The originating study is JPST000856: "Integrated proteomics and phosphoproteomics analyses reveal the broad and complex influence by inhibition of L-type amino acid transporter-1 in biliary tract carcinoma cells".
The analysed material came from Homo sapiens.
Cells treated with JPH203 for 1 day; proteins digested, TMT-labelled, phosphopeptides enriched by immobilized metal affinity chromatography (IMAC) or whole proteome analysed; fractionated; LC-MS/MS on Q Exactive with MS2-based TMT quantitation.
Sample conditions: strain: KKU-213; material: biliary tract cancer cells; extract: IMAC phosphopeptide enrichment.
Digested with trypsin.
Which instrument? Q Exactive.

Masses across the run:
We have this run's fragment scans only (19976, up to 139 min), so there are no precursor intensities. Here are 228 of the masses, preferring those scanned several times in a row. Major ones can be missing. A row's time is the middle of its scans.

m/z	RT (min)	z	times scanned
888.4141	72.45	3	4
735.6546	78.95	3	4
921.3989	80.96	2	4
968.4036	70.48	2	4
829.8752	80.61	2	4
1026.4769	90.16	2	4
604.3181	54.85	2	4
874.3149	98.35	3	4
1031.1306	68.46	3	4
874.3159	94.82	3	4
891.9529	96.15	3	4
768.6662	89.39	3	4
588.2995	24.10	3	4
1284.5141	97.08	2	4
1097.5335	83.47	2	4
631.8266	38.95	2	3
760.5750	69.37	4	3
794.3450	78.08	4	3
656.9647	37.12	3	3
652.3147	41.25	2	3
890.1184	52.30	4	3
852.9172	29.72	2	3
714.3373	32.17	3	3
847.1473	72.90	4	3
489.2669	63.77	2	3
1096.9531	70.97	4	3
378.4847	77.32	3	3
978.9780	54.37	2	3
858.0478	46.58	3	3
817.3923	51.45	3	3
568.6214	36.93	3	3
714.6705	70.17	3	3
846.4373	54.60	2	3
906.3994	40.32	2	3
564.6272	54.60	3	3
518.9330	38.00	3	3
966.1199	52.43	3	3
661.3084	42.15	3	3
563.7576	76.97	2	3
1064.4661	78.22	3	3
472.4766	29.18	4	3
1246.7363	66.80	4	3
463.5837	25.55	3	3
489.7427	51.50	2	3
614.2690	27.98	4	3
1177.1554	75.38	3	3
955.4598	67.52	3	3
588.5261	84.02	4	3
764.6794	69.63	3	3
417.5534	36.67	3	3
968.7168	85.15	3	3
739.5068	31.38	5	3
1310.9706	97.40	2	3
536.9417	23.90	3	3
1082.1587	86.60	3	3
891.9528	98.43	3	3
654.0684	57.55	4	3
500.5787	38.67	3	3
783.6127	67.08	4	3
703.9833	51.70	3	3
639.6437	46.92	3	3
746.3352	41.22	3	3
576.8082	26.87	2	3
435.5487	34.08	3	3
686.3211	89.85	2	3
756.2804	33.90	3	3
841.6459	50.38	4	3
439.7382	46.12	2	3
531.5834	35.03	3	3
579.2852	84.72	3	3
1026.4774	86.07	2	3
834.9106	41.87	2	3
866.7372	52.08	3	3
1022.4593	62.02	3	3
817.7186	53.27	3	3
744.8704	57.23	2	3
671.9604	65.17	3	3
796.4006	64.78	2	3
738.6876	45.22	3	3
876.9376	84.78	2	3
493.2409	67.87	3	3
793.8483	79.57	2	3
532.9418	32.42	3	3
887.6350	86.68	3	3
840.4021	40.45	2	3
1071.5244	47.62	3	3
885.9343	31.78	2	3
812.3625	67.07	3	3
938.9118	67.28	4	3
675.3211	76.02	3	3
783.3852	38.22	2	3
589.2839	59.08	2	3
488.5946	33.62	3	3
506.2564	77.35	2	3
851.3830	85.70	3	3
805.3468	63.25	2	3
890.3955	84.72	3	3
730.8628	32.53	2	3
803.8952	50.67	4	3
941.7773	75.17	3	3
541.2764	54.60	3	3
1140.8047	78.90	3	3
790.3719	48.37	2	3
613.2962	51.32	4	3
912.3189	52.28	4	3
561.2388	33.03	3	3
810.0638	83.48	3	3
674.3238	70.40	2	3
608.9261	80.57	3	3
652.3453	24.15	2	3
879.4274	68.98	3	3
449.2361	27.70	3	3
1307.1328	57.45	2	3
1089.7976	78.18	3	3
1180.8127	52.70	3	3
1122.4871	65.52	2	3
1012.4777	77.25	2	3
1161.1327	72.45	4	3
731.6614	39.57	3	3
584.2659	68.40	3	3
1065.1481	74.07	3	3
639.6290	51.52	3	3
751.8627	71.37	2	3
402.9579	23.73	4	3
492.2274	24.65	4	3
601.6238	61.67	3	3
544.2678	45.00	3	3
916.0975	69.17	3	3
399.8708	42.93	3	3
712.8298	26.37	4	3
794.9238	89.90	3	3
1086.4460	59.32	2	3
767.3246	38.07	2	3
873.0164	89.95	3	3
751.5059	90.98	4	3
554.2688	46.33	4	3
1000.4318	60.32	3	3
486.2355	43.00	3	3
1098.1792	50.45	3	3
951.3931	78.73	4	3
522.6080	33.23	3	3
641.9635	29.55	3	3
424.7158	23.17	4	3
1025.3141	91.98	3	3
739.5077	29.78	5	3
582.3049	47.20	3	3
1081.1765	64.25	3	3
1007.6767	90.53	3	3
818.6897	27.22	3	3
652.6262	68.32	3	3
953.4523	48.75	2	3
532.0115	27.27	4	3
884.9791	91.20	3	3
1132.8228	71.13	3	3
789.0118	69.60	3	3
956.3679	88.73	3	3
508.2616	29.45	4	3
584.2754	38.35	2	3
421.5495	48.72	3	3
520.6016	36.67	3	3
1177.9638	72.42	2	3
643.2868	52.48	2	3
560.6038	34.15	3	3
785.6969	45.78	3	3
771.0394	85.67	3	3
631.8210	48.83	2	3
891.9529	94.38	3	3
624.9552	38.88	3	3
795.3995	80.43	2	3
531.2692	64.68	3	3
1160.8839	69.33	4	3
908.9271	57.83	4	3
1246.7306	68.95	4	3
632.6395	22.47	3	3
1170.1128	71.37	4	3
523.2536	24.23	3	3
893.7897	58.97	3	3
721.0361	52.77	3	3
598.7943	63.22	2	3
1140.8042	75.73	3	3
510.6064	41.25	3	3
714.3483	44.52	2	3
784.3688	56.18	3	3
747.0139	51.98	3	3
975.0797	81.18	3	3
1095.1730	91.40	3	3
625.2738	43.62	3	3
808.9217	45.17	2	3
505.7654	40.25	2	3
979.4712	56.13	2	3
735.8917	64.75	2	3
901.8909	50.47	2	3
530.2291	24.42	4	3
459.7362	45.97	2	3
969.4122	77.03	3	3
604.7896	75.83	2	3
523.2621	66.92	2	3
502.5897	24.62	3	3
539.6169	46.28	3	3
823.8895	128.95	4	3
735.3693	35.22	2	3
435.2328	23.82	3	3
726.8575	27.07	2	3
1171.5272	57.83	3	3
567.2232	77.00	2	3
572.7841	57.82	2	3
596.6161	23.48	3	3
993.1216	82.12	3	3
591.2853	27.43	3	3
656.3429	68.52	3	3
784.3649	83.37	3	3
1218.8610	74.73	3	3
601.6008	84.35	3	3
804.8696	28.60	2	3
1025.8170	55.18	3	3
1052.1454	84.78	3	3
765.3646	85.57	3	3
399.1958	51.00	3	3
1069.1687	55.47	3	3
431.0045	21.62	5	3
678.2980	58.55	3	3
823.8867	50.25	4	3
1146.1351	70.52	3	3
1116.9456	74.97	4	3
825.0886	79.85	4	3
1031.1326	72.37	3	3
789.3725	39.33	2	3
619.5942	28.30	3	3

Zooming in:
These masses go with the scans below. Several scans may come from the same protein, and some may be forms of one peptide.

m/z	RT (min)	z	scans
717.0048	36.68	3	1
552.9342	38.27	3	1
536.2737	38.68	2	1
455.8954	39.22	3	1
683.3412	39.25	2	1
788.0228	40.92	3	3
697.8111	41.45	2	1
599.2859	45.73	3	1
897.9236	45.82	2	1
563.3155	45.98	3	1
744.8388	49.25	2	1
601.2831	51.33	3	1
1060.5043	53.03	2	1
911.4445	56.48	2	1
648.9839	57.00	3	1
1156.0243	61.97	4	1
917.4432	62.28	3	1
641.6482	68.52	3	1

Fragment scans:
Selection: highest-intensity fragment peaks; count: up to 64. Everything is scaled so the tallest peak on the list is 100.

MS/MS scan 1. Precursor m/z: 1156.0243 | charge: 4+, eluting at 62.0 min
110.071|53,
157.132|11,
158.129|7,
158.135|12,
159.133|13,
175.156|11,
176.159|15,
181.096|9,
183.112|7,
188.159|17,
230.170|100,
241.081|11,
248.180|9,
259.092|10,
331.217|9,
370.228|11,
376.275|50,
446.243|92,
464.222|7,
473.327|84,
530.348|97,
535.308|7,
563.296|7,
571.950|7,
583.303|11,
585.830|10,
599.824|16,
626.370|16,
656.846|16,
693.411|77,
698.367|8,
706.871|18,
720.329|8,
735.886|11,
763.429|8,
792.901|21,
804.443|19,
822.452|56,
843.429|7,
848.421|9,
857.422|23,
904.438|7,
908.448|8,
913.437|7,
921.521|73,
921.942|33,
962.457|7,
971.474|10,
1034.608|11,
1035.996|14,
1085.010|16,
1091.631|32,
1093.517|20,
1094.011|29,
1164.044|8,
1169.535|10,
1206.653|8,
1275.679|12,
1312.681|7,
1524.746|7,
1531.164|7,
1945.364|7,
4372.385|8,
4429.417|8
Matched peaks: 110.071: imm H, 230.170: whole tag, 241.081: internal EE-H2O, 259.092: internal EE, 331.217: b(1), 376.275: y(1), 446.243: b(2), 473.327: y(2), 530.348: y(3), 535.308: b(5)^2, 571.950: b(11)^3, 583.303: b(3), 599.824: b(6)^2, 656.846: b(7)^2, 693.411: y(4), 698.367: b(8)-H2O^2, 706.871: y(11)-H3PO4^2, 735.886: b(9)^2, 792.901: b(10)^2, 804.443: y(5)-H2O, 822.452: y(5), 848.421: b(11)-H2O^2, 857.422: b(11)^2, 913.437: b(12)-NH3^2, 921.521: y(6), 921.942: b(12)^2, 971.474: b(13)^2, 1034.608: y(7), 1035.996: b(14)^2, 1085.010: b(15)-NH3^2, 1091.631: y(8), 1093.517: b(15)^2, 1094.011: b(15)^2 13C, 1164.044: b(17)-NH3^2, 1169.535: y(19)-H3PO4^2, 1206.653: y(9), 1275.679: y(10)-H3PO4, 1312.681: b(7)
Interpretation: (+229.16)-TDHK(+229.16)EENTGNEEVEDGTEETLS(+79.97)QHS(+79.97)DGIVEYGPK(+229.16) - 35% / (+229.16)-TDHK(+229.16)EENTGNEEVEDGT(+79.97)EETLSQHS(+79.97)DGIVEYGPK(+229.16) - 30% / (+229.16)-TDHK(+229.16)EENTGNEEVEDGTEET(+79.97)LSQHS(+79.97)DGIVEYGPK(+229.16) - 30%
Source protein: Centrosomal protein of 95 kDa (CEP95, Q96GE4)

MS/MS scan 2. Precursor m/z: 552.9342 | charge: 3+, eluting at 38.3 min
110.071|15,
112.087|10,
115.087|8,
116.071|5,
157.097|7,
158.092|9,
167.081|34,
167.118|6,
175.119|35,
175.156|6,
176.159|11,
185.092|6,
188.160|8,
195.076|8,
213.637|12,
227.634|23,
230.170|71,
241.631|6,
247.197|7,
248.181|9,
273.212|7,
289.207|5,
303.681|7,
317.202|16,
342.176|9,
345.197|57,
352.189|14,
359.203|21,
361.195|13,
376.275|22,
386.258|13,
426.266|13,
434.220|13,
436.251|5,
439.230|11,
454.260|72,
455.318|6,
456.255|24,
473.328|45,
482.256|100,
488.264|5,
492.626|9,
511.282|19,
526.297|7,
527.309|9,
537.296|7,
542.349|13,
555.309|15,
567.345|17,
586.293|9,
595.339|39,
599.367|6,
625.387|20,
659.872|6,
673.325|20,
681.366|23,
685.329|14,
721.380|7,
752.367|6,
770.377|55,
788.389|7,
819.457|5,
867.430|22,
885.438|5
Matched peaks: 110.071: imm H, 227.634: b(2)^2, 230.170: whole tag, 289.207: a(1), 317.202: b(1), 361.195: b(5)-H3PO4^2, 376.275: y(1), 426.266: a(2), 436.251: b(2)-H2O, 454.260: b(2), 455.318: y(2)-H2O, 473.328: y(2), 527.309: a(3), 537.296: b(3)-H2O, 542.349: y(3)-H3PO4, 555.309: b(3), 721.380: b(5)-H3PO4
Interpretation: (+229.16)-SHTPS(+79.97)PTS(+79.97)PK(+229.16) - 80% / (+229.16)-DHLPPPS(+79.97)SASPSR - 5%
Source protein: Adenylyl cyclase-associated protein 2 (CAP2, P40123), if the peptide is right

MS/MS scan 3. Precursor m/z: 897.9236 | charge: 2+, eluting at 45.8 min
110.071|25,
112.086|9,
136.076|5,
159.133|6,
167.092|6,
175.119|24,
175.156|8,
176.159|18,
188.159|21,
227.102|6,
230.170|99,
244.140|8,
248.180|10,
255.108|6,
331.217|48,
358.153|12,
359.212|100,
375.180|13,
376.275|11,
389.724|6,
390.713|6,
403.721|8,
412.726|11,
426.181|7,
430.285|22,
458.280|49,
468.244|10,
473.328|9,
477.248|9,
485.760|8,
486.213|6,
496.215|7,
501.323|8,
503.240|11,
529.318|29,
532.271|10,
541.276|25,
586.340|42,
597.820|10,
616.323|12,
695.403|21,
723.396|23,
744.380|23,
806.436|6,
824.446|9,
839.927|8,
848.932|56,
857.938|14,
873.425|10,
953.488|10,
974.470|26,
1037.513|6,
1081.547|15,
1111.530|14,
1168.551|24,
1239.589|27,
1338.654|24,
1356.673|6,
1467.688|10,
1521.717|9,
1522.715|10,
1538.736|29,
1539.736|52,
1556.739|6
Matched peaks: 110.071: imm H, 112.086: imm R-NH3, 175.119: y(1), 230.170: whole tag, 244.140: y(2)-H3PO4, 331.217: a(1), 359.212: b(1), 375.180: y(3)-H3PO4, 403.721: b(6)-H2O^2, 412.726: b(6)^2, 430.285: a(2), 458.280: b(2), 468.244: b(7)-H2O^2, 477.248: b(7)^2, 496.215: internal HTEQ, 501.323: a(3), 503.240: y(4)-H3PO4, 529.318: b(3), 532.271: b(8)-H2O^2, 541.276: b(8)^2, 586.340: b(4), 597.820: b(9)^2, 616.323: y(5)-H3PO4, 695.403: a(5), 723.396: b(5), 744.380: y(6)-H3PO4, 806.436: b(6)-H2O, 824.446: b(6), 848.932: parent-H3PO4^2, 873.425: y(7)-H3PO4, 953.488: b(7), 974.470: y(8)-H3PO4, 1081.547: b(8), 1111.530: y(9)-H3PO4, 1168.551: y(10)-H3PO4, 1239.589: y(11)-H3PO4, 1338.654: y(12)-H3PO4
Interpretation: (+229.16)-EVAGHTEQLQMS(+79.97)R - 99%
Source protein: Keratin, type I cytoskeletal 19 (KRT19, P08727) (or a close relative)

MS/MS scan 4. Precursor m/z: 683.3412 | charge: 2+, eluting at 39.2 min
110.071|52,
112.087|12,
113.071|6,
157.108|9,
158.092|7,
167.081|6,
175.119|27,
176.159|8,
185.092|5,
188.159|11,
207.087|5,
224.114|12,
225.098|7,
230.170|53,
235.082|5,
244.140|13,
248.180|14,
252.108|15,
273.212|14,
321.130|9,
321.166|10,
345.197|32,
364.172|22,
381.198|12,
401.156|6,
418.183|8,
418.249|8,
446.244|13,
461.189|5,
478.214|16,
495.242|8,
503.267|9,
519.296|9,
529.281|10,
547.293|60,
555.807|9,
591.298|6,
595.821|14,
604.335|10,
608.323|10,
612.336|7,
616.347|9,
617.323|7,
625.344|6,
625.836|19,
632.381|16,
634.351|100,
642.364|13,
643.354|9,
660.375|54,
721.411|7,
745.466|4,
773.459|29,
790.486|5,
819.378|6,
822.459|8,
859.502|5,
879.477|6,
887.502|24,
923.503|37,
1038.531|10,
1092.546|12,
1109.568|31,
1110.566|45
Matched peaks: 110.071: imm H, 112.087: imm R-NH3, 157.108: y(1)-H2O, 158.092: y(1)-NH3, 175.119: y(1), 224.114: internal NH-CO, 230.170: whole tag, 244.140: y(2)-H3PO4, 252.108: internal NH, 345.197: b(1), 381.198: y(3)-H3PO4, 418.249: a(2), 446.244: b(2), 495.242: y(4)-H3PO4, 519.296: a(3), 529.281: b(3)-H2O, 547.293: b(3), 608.323: y(5)-H3PO4, 632.381: a(4), 634.351: parent-H3PO4^2, 642.364: b(4)-H2O, 660.375: b(4), 721.411: y(6)-H3PO4, 745.466: a(5), 773.459: b(5), 819.378: y(6), 822.459: y(7)-H3PO4, 859.502: a(6), 887.502: b(6), 923.503: y(8)-H3PO4
Interpretation: (+229.16)-DTTIINHS(+79.97)R - 99%
Source protein: Angiomotin-like protein 1 (AMOTL1, Q8IY63)

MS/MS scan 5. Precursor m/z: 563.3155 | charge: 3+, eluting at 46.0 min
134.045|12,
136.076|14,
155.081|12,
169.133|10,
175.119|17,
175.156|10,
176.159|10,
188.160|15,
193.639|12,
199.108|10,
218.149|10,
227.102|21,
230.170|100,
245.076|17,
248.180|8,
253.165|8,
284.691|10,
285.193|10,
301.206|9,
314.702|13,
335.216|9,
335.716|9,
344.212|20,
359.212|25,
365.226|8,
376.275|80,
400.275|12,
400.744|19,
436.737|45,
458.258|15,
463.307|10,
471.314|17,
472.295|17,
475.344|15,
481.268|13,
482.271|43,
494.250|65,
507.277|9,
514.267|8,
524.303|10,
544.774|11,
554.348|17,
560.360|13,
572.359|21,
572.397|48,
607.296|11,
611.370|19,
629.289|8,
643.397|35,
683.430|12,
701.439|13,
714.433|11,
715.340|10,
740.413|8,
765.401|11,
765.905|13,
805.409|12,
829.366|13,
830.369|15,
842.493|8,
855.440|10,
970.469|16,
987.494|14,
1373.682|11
Matched peaks: 230.170: whole tag, 376.275: y(1), 475.344: y(2), 494.250: b(6)^2, 572.397: y(3), 607.296: b(8)^2, 683.430: b(4), 701.439: y(4), 970.469: b(6)-NH3, 987.494: b(6)
Interpretation: (+229.16)-ISPRHS(+79.97)EPVK(+229.16) - 70% / (+229.16)-IS(+79.97)PRHSEPVK(+229.16) - 25%
Source protein: DnaJ homolog subfamily C member 13 (DNAJC13, O75165)

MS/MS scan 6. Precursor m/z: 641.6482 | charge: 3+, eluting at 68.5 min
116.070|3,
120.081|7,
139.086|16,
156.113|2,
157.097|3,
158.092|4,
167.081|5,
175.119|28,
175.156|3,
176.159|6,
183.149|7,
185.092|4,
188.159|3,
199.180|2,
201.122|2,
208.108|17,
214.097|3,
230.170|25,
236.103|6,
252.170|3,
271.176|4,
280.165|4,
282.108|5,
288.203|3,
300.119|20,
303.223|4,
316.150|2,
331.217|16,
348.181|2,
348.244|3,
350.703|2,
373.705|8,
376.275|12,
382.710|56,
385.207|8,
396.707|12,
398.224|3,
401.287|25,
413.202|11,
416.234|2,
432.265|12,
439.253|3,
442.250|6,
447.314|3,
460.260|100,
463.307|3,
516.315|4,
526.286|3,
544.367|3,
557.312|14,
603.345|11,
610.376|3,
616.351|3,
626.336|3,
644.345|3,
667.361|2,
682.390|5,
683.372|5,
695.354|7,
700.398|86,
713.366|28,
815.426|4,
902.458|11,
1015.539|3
Matched peaks: 157.097: internal PS-CO, 158.092: y(1)-NH3, 167.081: internal PS-H2O, 175.119: y(1), 185.092: internal PS, 201.122: internal LS, 230.170: whole tag, 271.176: y(2)-NH3, 282.108: internal SDP-H2O, 288.203: y(2), 300.119: internal SDP, 303.223: a(1), 316.150: internal LSD, 331.217: b(1), 350.703: y(6)^2, 401.287: y(3), 413.202: internal PLSD, 432.265: a(2), 442.250: b(2)-H2O, 460.260: b(2), 516.315: y(4), 526.286: internal PSDII, 557.312: b(3), 603.345: y(5), 616.351: a(4), 626.336: b(4)-H2O, 644.345: b(4), 682.390: y(6)-H2O, 683.372: y(6)-NH3, 700.398: y(6), 713.366: b(5)-H3PO4, 815.426: y(7), 902.458: y(8), 1015.539: y(9)
Interpretation: (+229.16)-TEPSS(+79.97)PLSDPSDIIR - 98%
Source protein: Zinc finger and BTB domain-containing protein 21 (ZBTB21, Q9ULJ3)

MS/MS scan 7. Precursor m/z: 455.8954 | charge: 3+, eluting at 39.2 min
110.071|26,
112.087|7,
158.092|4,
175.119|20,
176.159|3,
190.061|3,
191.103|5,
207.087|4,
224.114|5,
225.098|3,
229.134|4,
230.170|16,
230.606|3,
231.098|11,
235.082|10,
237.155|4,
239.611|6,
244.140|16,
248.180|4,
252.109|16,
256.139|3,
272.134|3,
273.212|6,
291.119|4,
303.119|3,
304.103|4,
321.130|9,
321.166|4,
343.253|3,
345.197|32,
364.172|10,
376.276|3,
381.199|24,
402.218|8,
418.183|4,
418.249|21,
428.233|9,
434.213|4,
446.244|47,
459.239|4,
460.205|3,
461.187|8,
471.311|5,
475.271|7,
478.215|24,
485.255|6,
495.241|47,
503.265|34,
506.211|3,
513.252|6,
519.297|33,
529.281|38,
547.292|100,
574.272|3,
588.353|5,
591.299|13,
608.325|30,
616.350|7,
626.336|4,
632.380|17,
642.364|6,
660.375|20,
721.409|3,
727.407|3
The same neutral mass as scan 4, at another charge and at about the same time. The peaks in common include that scan's b(1), b(2), b(3), b(4) and y(1).
Matched peaks: 110.071: imm H, 112.087: imm R-NH3, 158.092: y(1)-NH3, 175.119: y(1), 191.103: y(3)-H3PO4^2, 224.114: internal NH-CO, 230.170: whole tag, 244.140: y(2)-H3PO4, 252.109: internal NH, 345.197: b(1), 381.199: y(3)-H3PO4, 418.249: a(2), 428.233: b(2)-H2O, 446.244: b(2), 495.241: y(4)-H3PO4, 519.297: a(3), 529.281: b(3)-H2O, 547.292: b(3), 608.325: y(5)-H3PO4, 632.380: a(4), 642.364: b(4)-H2O, 660.375: b(4), 721.409: y(6)-H3PO4
Interpretation: (+229.16)-DTTIINHS(+79.97)R - 99%
Source protein: Angiomotin-like protein 1 (AMOTL1, Q8IY63)

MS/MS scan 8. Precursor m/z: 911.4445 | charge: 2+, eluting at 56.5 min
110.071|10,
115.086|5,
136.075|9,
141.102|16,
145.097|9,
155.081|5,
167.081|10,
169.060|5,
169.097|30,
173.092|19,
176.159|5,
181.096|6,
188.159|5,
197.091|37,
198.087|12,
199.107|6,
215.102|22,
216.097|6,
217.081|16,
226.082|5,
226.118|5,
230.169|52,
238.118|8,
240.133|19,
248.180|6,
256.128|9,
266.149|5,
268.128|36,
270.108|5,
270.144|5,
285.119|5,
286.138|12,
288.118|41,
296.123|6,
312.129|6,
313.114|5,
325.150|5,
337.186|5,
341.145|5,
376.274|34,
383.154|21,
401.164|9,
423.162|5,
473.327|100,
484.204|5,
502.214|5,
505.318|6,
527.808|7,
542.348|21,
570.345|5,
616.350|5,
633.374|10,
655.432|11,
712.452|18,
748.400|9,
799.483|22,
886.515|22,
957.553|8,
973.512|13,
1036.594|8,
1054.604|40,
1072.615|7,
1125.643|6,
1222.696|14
Matched peaks: 141.102: internal PA-CO, 145.097: internal TA-CO, 155.081: internal TA-H2O, 169.097: internal PA, 173.092: internal TA, 181.096: internal TP-H2O, 197.091: b(2)-H2O, 199.107: internal TP, 215.102: b(2), 217.081: internal DT, 230.169: whole tag, 238.118: internal PAS-H2O, 240.133: internal APA, 256.128: internal PAS, 266.149: internal PAP, 268.128: b(3)-H2O, 270.108: internal TAD-H2O, 270.144: internal TPA, 286.138: b(3), 288.118: internal TAD, 337.186: internal PAPA, 376.274: y(1), 383.154: b(4)-H2O, 401.164: b(4), 473.327: y(2), 484.204: b(5)-H2O, 502.214: b(5), 527.808: y(9)-H3PO4^2, 542.348: y(3)-H3PO4, 655.432: y(4)-H3PO4, 712.452: y(5)-H3PO4, 799.483: y(6)-H3PO4, 886.515: y(7)-H3PO4, 957.553: y(8)-H3PO4, 1054.604: y(9)-H3PO4, 1125.643: y(10)-H3PO4, 1222.696: y(11)-H3PO4
Interpretation: (+42.01)-ATADTPAPASSGLS(+79.97)PK(+229.16) - 99%
Source protein: Zinc finger C3H1 domain-containing protein (ZFC3H1, O60293)

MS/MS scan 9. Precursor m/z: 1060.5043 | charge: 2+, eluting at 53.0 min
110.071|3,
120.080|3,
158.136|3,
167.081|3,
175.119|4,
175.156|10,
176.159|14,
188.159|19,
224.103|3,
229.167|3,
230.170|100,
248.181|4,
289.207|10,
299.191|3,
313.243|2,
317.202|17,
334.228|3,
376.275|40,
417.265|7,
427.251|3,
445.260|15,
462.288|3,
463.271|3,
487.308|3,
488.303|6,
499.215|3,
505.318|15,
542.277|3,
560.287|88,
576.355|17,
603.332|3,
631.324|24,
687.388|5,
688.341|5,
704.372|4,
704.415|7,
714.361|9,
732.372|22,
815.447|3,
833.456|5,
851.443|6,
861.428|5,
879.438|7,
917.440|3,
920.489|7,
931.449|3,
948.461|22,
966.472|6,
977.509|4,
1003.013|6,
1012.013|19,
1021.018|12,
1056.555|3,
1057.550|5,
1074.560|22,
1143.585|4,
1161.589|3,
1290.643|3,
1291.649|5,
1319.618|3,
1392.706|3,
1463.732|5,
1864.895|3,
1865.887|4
Matched peaks: 120.080: imm F, 230.170: whole tag, 289.207: a(1), 317.202: b(1), 376.275: y(1), 417.265: a(2), 427.251: b(2)-H2O, 445.260: b(2), 487.308: y(2)-H2O, 499.215: internal PGSEQ, 505.318: y(2), 542.277: b(3)-H2O, 560.287: b(3), 576.355: y(3), 603.332: a(4), 631.324: b(4), 687.388: y(4)-NH3, 704.372: a(5), 704.415: y(4), 714.361: b(5)-H2O, 732.372: b(5), 815.447: y(5)-H2O, 833.456: y(5), 851.443: a(6), 861.428: b(6)-H2O, 879.438: b(6), 920.489: y(6), 948.461: b(7)-H3PO4, 977.509: y(7), 1056.555: y(8)-H2O, 1074.560: y(8), 1143.585: y(9)-H3PO4, 1290.643: y(10)-H3PO4, 1291.649: y(10)-H3PO4 13C
Interpretation: (+229.16)-SQDATFS(+79.97)PGSEQAEK(+229.16) - 99%
Source protein: Zinc finger C3HC-type protein 1 (ZC3HC1, Q86WB0)

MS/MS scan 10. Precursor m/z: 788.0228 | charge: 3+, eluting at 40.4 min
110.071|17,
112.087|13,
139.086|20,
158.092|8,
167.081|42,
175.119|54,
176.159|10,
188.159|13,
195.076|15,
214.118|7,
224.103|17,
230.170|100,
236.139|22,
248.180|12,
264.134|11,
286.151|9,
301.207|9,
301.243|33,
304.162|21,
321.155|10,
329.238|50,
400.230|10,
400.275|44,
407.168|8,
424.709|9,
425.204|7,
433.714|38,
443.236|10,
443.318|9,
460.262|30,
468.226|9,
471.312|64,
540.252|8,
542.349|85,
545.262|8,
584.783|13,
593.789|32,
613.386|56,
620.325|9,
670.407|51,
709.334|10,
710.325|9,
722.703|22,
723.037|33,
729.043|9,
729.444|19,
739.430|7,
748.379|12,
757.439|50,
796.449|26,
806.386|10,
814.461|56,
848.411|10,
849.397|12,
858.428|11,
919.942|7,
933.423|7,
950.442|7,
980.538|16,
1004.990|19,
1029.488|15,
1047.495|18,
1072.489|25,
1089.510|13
Matched peaks: 110.071: imm H, 112.087: imm R-NH3, 158.092: y(1)-NH3, 175.119: y(1), 214.118: internal AAA, 230.170: whole tag, 286.151: y(2)-H2O, 301.243: a(1), 304.162: y(2), 329.238: b(1), 400.275: b(2), 407.168: internal PGHD, 424.709: y(7)-H2O^2, 425.204: y(7)-NH3^2, 433.714: y(7)^2, 443.236: y(3)-NH3, 443.318: a(3), 460.262: y(3), 468.226: y(8)-H3PO4^2, 471.312: b(3), 542.349: b(4), 545.262: y(10)-H3PO4^2, 593.789: y(11)-H3PO4^2, 613.386: b(5), 670.407: b(6), 729.444: a(7), 739.430: b(7)-H2O, 757.439: b(7), 796.449: b(8)-H2O, 814.461: b(8), 848.411: y(7)-H2O, 849.397: y(7)-NH3, 980.538: b(10)-H3PO4, 1089.510: y(10)-H3PO4
Interpretation: (+229.16)-VAAAAGSGPS(+79.97)PPGS(+79.97)PGHDRER - 99%
Source protein: Phosphatidylinositol 4-kinase type 2-alpha (PI4K2A, Q9BTU6)

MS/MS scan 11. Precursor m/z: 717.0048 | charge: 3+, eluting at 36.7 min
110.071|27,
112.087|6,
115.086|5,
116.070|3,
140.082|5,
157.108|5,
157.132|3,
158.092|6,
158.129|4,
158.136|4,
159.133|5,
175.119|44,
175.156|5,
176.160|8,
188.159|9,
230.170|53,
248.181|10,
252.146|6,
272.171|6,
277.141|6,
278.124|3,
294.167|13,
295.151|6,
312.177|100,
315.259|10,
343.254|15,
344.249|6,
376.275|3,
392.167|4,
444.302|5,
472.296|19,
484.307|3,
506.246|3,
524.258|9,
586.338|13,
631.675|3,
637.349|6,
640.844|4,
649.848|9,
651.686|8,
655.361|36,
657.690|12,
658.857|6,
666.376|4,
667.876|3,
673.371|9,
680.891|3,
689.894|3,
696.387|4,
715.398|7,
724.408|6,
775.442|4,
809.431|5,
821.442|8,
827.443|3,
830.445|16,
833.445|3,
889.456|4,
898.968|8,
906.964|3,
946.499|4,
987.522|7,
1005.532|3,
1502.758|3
Matched peaks: 110.071: imm H, 112.087: imm R-NH3, 157.108: y(1)-H2O, 158.092: y(1)-NH3, 175.119: y(1), 230.170: whole tag, 294.167: y(2)-H2O, 295.151: y(2)-NH3, 312.177: y(2), 315.259: a(1), 343.254: b(1), 444.302: a(2), 472.296: b(2), 506.246: y(4)-H2O, 524.258: y(4), 586.338: b(3), 649.848: y(10)-H3PO4^2, 655.361: b(4)-H3PO4, 680.891: b(9)-H3PO4^2, 809.431: b(6)-H3PO4, 946.499: b(7)-H3PO4
Interpretation: (+229.16)-LENS(+79.97)PGHGK(+229.16)S(+79.97)PDHR - 99%
Source protein: Angiomotin-like protein 1 (AMOTL1, Q8IY63)

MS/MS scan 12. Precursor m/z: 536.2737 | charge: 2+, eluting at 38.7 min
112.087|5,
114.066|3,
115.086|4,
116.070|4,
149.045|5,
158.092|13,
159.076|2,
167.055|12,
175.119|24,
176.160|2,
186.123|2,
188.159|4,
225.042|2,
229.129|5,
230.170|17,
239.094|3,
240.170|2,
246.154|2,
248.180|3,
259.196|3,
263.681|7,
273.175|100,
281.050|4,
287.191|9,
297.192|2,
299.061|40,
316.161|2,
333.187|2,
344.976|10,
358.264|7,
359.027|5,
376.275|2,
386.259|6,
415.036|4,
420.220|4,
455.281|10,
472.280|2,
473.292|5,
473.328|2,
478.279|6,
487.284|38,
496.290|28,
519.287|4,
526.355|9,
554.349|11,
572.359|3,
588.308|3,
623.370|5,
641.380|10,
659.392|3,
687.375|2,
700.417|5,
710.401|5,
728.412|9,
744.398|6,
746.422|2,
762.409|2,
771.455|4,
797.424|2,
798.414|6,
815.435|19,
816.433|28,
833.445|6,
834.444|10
Matched peaks: 112.087: imm R-NH3, 158.092: y(1)-NH3, 175.119: y(1), 229.129: y(2)-NH3, 230.170: whole tag, 246.154: y(2), 259.196: a(1), 287.191: b(1), 316.161: y(3)-NH3, 333.187: y(3), 358.264: a(2), 386.259: b(2), 420.220: y(4), 455.281: b(3)-H3PO4, 487.284: parent-H3PO4^2, 519.287: y(5), 554.349: b(4)-H3PO4, 588.308: y(6)-H3PO4, 641.380: b(5)-H3PO4, 687.375: y(7)-H3PO4, 728.412: b(6)-H3PO4
Interpretation: (+229.16)-GVS(+79.97)VSSAR - 90% / (+229.16)-GVSVS(+79.97)SAR - 5%
Source protein: Keratin, type I cytoskeletal 19 (KRT19, P08727) (or a close relative)

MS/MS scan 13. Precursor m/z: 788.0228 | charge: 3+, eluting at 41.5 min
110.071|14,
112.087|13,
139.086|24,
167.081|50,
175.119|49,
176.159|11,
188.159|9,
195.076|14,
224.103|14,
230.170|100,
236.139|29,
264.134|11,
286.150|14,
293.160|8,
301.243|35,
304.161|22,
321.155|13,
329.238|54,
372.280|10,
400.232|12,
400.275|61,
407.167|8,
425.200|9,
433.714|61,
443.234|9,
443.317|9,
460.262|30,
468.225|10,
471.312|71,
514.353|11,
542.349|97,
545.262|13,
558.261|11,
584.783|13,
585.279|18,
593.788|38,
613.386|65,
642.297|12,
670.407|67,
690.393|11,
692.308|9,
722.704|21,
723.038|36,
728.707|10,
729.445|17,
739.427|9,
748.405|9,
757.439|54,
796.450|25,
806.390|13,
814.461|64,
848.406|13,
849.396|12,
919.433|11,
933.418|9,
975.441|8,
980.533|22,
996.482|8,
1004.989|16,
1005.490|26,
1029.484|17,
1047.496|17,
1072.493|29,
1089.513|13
Same precursor as scan 10. Recurring here: scan 10's b(5), b(6), b(7), b(8), y(1), y(2), y(3) and y(7)^2.
Matched peaks: 110.071: imm H, 112.087: imm R-NH3, 175.119: y(1), 230.170: whole tag, 286.150: y(2)-H2O, 301.243: a(1), 304.161: y(2), 329.238: b(1), 372.280: a(2), 400.275: b(2), 407.167: internal PGHD, 425.200: y(7)-NH3^2, 433.714: y(7)^2, 443.234: y(3)-NH3, 443.317: a(3), 460.262: y(3), 468.225: y(8)-H3PO4^2, 471.312: b(3), 514.353: a(4), 542.349: b(4), 545.262: y(10)-H3PO4^2, 558.261: y(4)-NH3, 593.788: y(11)-H3PO4^2, 613.386: b(5), 670.407: b(6), 692.308: internal PGHDRE, 729.445: a(7), 739.427: b(7)-H2O, 757.439: b(7), 796.450: b(8)-H2O, 814.461: b(8), 848.406: y(7)-H2O, 849.396: y(7)-NH3, 980.533: b(10)-H3PO4, 1089.513: y(10)-H3PO4
Interpretation: (+229.16)-VAAAAGSGPS(+79.97)PPGS(+79.97)PGHDRER - 99%
Source protein: Phosphatidylinositol 4-kinase type 2-alpha (PI4K2A, Q9BTU6)

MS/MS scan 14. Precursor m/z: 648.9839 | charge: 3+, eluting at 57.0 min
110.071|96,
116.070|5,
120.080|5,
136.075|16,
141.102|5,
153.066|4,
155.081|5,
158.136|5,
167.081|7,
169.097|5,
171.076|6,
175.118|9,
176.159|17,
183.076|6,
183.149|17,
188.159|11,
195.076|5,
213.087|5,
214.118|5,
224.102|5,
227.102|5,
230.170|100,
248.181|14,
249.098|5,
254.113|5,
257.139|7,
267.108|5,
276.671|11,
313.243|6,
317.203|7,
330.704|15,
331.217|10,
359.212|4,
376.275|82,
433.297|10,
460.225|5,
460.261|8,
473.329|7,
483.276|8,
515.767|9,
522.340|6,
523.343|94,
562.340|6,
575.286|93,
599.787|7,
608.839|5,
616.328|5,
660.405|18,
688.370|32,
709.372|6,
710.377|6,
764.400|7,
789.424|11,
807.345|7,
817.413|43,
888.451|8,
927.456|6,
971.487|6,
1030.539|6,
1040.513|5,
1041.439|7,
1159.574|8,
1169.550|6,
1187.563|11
Matched peaks: 110.071: imm H, 120.080: imm F, 230.170: whole tag, 249.098: internal EH-H2O, 267.108: internal EH, 330.704: y(3)^2, 331.217: b(1), 376.275: y(1), 460.261: b(2), 523.343: y(2), 575.286: b(3), 616.328: parent-H3PO4^3, 660.405: y(3), 688.370: b(4), 817.413: b(5), 888.451: b(6), 971.487: b(7)-H3PO4, 1187.563: b(9)-H3PO4
Interpretation: (+229.16)-TEDLEAT(+79.97)SEHFK(+229.16) - 60% / (+229.16)-TEDLEATS(+79.97)EHFK(+229.16) - 40%
Source protein: Vesicle-associated membrane protein 8 (VAMP8, Q9BV40)

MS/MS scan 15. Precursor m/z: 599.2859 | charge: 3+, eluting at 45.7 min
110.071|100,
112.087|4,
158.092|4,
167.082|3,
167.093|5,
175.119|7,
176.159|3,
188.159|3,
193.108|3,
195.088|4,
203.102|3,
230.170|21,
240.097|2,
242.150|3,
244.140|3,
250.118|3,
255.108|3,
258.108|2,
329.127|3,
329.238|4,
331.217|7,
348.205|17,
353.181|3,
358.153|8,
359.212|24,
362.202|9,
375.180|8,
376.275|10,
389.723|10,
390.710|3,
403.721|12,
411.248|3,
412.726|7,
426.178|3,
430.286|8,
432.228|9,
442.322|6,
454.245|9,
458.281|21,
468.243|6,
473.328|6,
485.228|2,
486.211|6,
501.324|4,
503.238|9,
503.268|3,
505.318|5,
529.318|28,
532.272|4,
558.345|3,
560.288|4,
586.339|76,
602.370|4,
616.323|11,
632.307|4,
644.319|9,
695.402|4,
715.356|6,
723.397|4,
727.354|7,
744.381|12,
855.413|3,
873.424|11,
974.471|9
Matched peaks: 110.071: imm H, 112.087: imm R-NH3, 158.092: y(1)-NH3, 167.093: internal GH-CO, 175.119: y(1), 195.088: internal GH, 230.170: whole tag, 240.097: internal EQ-H2O, 242.150: internal QL, 244.140: y(2)-H3PO4, 258.108: internal EQ, 331.217: a(1), 359.212: b(1), 362.202: b(5)^2, 375.180: y(3)-H3PO4, 403.721: b(6)-H2O^2, 412.726: b(6)^2, 430.286: a(2), 458.281: b(2), 468.243: b(7)-H2O^2, 501.324: a(3), 503.238: y(4)-H3PO4, 529.318: b(3), 532.272: b(8)-H2O^2, 558.345: a(4), 586.339: b(4), 616.323: y(5)-H3PO4, 695.402: a(5), 723.397: b(5), 744.381: y(6)-H3PO4, 873.424: y(7)-H3PO4, 974.471: y(8)-H3PO4
Interpretation: (+229.16)-EVAGHTEQLQMS(+79.97)R with an M+1 precursor - 99%
Source protein: Keratin, type I cytoskeletal 19 (KRT19, P08727) (or a close relative)

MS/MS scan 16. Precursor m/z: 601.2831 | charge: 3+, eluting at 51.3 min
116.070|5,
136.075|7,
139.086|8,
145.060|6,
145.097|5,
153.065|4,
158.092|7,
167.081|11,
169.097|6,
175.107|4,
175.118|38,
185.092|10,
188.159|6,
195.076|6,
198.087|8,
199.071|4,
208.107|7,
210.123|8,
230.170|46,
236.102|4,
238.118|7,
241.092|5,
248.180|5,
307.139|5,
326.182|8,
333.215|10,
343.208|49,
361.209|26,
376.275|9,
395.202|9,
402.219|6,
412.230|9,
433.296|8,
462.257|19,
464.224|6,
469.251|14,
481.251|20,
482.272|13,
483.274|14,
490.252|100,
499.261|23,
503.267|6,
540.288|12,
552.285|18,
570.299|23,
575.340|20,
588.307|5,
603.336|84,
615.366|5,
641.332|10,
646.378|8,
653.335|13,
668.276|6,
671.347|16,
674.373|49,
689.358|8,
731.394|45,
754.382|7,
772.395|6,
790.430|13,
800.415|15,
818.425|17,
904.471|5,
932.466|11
Matched peaks: 145.060: internal GS, 158.092: y(1)-NH3, 169.097: internal PA, 175.118: y(1), 230.170: whole tag, 326.182: y(3)-NH3, 333.215: a(1), 343.208: y(3), 361.209: b(1), 412.230: y(4)-H3PO4, 462.257: a(2), 490.252: b(2), 499.261: y(5)-H3PO4, 570.299: y(6)-H3PO4, 575.340: a(3), 603.336: b(3), 646.378: a(4), 668.276: y(6), 671.347: y(7)-H3PO4, 674.373: b(4), 731.394: b(5), 772.395: y(8)-H3PO4, 790.430: a(6), 800.415: b(6)-H2O, 818.425: b(6), 904.471: a(7), 932.466: b(7)
Interpretation: (+229.16)-MELAGSNTTASS(+79.97)PAR - 95%
Source protein: Bromodomain adjacent to zinc finger domain protein 2A (BAZ2A, Q9UIF9)

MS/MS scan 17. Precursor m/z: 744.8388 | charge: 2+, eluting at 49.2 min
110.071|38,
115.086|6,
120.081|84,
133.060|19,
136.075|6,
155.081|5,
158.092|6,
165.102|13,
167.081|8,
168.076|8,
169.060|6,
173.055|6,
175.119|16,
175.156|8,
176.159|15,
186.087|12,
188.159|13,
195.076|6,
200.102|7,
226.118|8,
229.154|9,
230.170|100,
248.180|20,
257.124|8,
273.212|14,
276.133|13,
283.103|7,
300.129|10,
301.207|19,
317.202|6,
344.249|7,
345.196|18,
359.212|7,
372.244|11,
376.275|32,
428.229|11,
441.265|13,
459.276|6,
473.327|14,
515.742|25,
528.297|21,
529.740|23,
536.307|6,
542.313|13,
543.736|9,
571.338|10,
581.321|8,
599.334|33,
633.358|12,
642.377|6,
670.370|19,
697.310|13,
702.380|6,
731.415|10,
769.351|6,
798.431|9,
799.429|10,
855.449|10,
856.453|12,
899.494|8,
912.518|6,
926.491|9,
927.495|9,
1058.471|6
Matched peaks: 120.081: imm F, 133.060: y(1), 173.055: y(2)-NH3, 230.170: whole tag, 257.124: internal AQG, 273.212: a(1), 276.133: internal GAF, 300.129: y(3)-H2O, 301.207: b(1), 344.249: a(2), 372.244: b(2), 441.265: b(3)-H2O, 459.276: b(3), 528.297: b(4)-H3PO4, 599.334: b(5)-H3PO4, 670.370: b(6)-H3PO4, 697.310: b(5), 798.431: b(7)-H3PO4, 855.449: b(8)-H3PO4, 926.491: b(9)-H3PO4, 927.495: b(9)-H3PO4 13C
Interpretation: (+229.16)-AASS(+79.97)AAQGAFQGN - 70% / (+229.16)-AAS(+79.97)SAAQGAFQGN - 25%
Source protein: Secretory carrier-associated membrane protein 2 (SCAMP2, O15127)

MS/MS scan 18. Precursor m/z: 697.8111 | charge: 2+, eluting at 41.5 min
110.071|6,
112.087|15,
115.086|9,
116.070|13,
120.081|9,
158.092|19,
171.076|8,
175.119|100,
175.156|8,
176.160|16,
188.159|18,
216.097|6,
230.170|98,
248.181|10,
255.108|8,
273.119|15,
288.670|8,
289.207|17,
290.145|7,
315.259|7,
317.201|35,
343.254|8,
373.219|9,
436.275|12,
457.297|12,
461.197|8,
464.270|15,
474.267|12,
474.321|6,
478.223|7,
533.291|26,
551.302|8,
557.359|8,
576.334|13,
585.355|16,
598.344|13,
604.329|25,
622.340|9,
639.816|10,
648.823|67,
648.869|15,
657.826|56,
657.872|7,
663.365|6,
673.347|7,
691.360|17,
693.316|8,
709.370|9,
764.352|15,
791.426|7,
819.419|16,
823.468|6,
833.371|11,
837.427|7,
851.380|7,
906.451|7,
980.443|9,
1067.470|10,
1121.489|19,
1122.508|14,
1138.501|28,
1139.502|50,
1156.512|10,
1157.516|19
Matched peaks: 112.087: imm R-NH3, 120.081: imm F, 158.092: y(1)-NH3, 175.119: y(1), 216.097: internal SQ, 230.170: whole tag, 273.119: y(2)-NH3, 289.207: a(1), 290.145: y(2), 317.201: b(1), 436.275: a(2), 461.197: y(4)-NH3, 464.270: b(2), 478.223: y(4), 533.291: b(3)-H3PO4, 604.329: b(4)-H3PO4, 648.823: parent-H3PO4^2, 691.360: b(5)-H3PO4, 693.316: y(6), 764.352: y(7), 819.419: b(6)-H3PO4, 833.371: y(8)-H3PO4, 906.451: b(7)-H3PO4, 980.443: y(9)-H3PO4
Interpretation: (+229.16)-SFS(+79.97)ASQSTDR - 60% / (+229.16)-SFSAS(+79.97)QSTDR - 15% / (+229.16)-SFSASQS(+79.97)TDR - 10% / (+229.16)-SFSASQST(+79.97)DR - 10%
Source protein: Zinc finger and BTB domain-containing protein 21 (ZBTB21, Q9ULJ3)

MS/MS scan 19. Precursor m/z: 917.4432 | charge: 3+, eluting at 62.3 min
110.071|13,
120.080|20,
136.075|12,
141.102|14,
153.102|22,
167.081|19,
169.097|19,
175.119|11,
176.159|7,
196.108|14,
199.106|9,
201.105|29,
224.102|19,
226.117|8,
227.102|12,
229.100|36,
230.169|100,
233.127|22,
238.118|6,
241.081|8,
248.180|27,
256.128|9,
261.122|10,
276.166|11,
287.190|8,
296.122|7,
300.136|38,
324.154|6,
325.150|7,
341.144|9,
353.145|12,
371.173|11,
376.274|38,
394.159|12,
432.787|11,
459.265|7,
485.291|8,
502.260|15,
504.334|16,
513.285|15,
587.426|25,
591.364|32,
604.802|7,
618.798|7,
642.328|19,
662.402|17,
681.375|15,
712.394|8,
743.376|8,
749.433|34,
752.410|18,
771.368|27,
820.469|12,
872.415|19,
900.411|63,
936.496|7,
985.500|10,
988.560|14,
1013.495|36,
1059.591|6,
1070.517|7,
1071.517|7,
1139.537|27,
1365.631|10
Matched peaks: 230.169: whole tag, 238.118: internal PAS-H2O, 256.128: internal PAS, 287.190: b(1), 300.136: internal PMA, 324.154: internal PEP, 371.173: internal PMAA, 376.274: y(1), 459.265: y(7)^2, 485.291: a(3), 504.334: y(2), 513.285: b(3), 591.364: y(3), 642.328: b(4), 662.402: y(4), 743.376: a(5), 749.433: y(5), 771.368: b(5), 820.469: y(6), 872.415: a(6), 900.411: b(6), 985.500: a(7), 988.560: y(8), 1013.495: b(7), 1059.591: y(9), 1070.517: b(8), 1071.517: b(8) 13C, 1139.537: b(9)-H3PO4, 1365.631: b(11)-H3PO4
Interpretation: (+229.16)-GPEEEEIGS(+79.97)PEPMAAPASASQK(+229.16) - 90%
Source protein: Kinesin-like protein KIF22 (KIF22, Q14807)

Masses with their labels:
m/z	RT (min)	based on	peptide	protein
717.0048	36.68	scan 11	(+229.16)-LENS(+79.97)PGHGK(+229.16)S(+79.97)PDHR	AMOTL1
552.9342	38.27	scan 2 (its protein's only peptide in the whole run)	(+229.16)-SHTPS(+79.97)PTS(+79.97)PK(+229.16) (uncertain)	CAP2, if the peptide is right (rests on one peptide)
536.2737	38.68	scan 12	(+229.16)-GVS(+79.97)VSSAR (site uncertain)	KRT19 (or a close relative)
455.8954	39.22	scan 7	(+229.16)-DTTIINHS(+79.97)R	AMOTL1
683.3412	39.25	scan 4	(+229.16)-DTTIINHS(+79.97)R	AMOTL1
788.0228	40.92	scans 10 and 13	(+229.16)-VAAAAGSGPS(+79.97)PPGS(+79.97)PGHDRER	PI4K2A
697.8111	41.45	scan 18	(+229.16)-SFS(+79.97)ASQSTDR (site uncertain)	ZBTB21
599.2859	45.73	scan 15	(+229.16)-EVAGHTEQLQMS(+79.97)R with an M+1 precursor	KRT19 (or a close relative)
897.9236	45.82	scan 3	(+229.16)-EVAGHTEQLQMS(+79.97)R	KRT19 (or a close relative)
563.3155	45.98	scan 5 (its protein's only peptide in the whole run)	(+229.16)-ISPRHS(+79.97)EPVK(+229.16) (site uncertain)	DNAJC13 (rests on one peptide)
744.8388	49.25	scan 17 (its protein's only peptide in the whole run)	(+229.16)-AASS(+79.97)AAQGAFQGN (site uncertain)	SCAMP2 (rests on one peptide)
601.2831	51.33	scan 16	(+229.16)-MELAGSNTTASS(+79.97)PAR	BAZ2A
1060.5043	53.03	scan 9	(+229.16)-SQDATFS(+79.97)PGSEQAEK(+229.16)	ZC3HC1
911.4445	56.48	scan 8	(+42.01)-ATADTPAPASSGLS(+79.97)PK(+229.16)	ZFC3H1
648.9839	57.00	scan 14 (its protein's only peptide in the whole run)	(+229.16)-TEDLEAT(+79.97)SEHFK(+229.16) (site uncertain)	VAMP8 (rests on one peptide)
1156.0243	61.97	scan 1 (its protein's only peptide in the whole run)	(+229.16)-TDHK(+229.16)EENTGNEEVEDGTEETLS(+79.97)QHS(+79.97)DGIVEYGPK(+229.16) (site uncertain)	CEP95 (rests on one peptide)
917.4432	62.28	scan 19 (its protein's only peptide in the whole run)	(+229.16)-GPEEEEIGS(+79.97)PEPMAAPASASQK(+229.16)	KIF22 (rests on one peptide)
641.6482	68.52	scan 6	(+229.16)-TEPSS(+79.97)PLSDPSDIIR	ZBTB21

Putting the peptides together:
- Scans 3, 12 and 15: 2 peptides of Keratin, type I cytoskeletal 19 (KRT19, P08727). These scans cover residues 44-51 and 281-293 of its 400 residues.
- Scans 4, 7 and 11: 2 peptides of Angiomotin-like protein 1 (AMOTL1, Q8IY63). These scans cover residues 713-721 and 921-934 of its 956 residues.
- Scans 6 and 18: 2 peptides of Zinc finger and BTB domain-containing protein 21 (ZBTB21, Q9ULJ3). These scans cover residues 409-418 and 431-445 of its 1066 residues.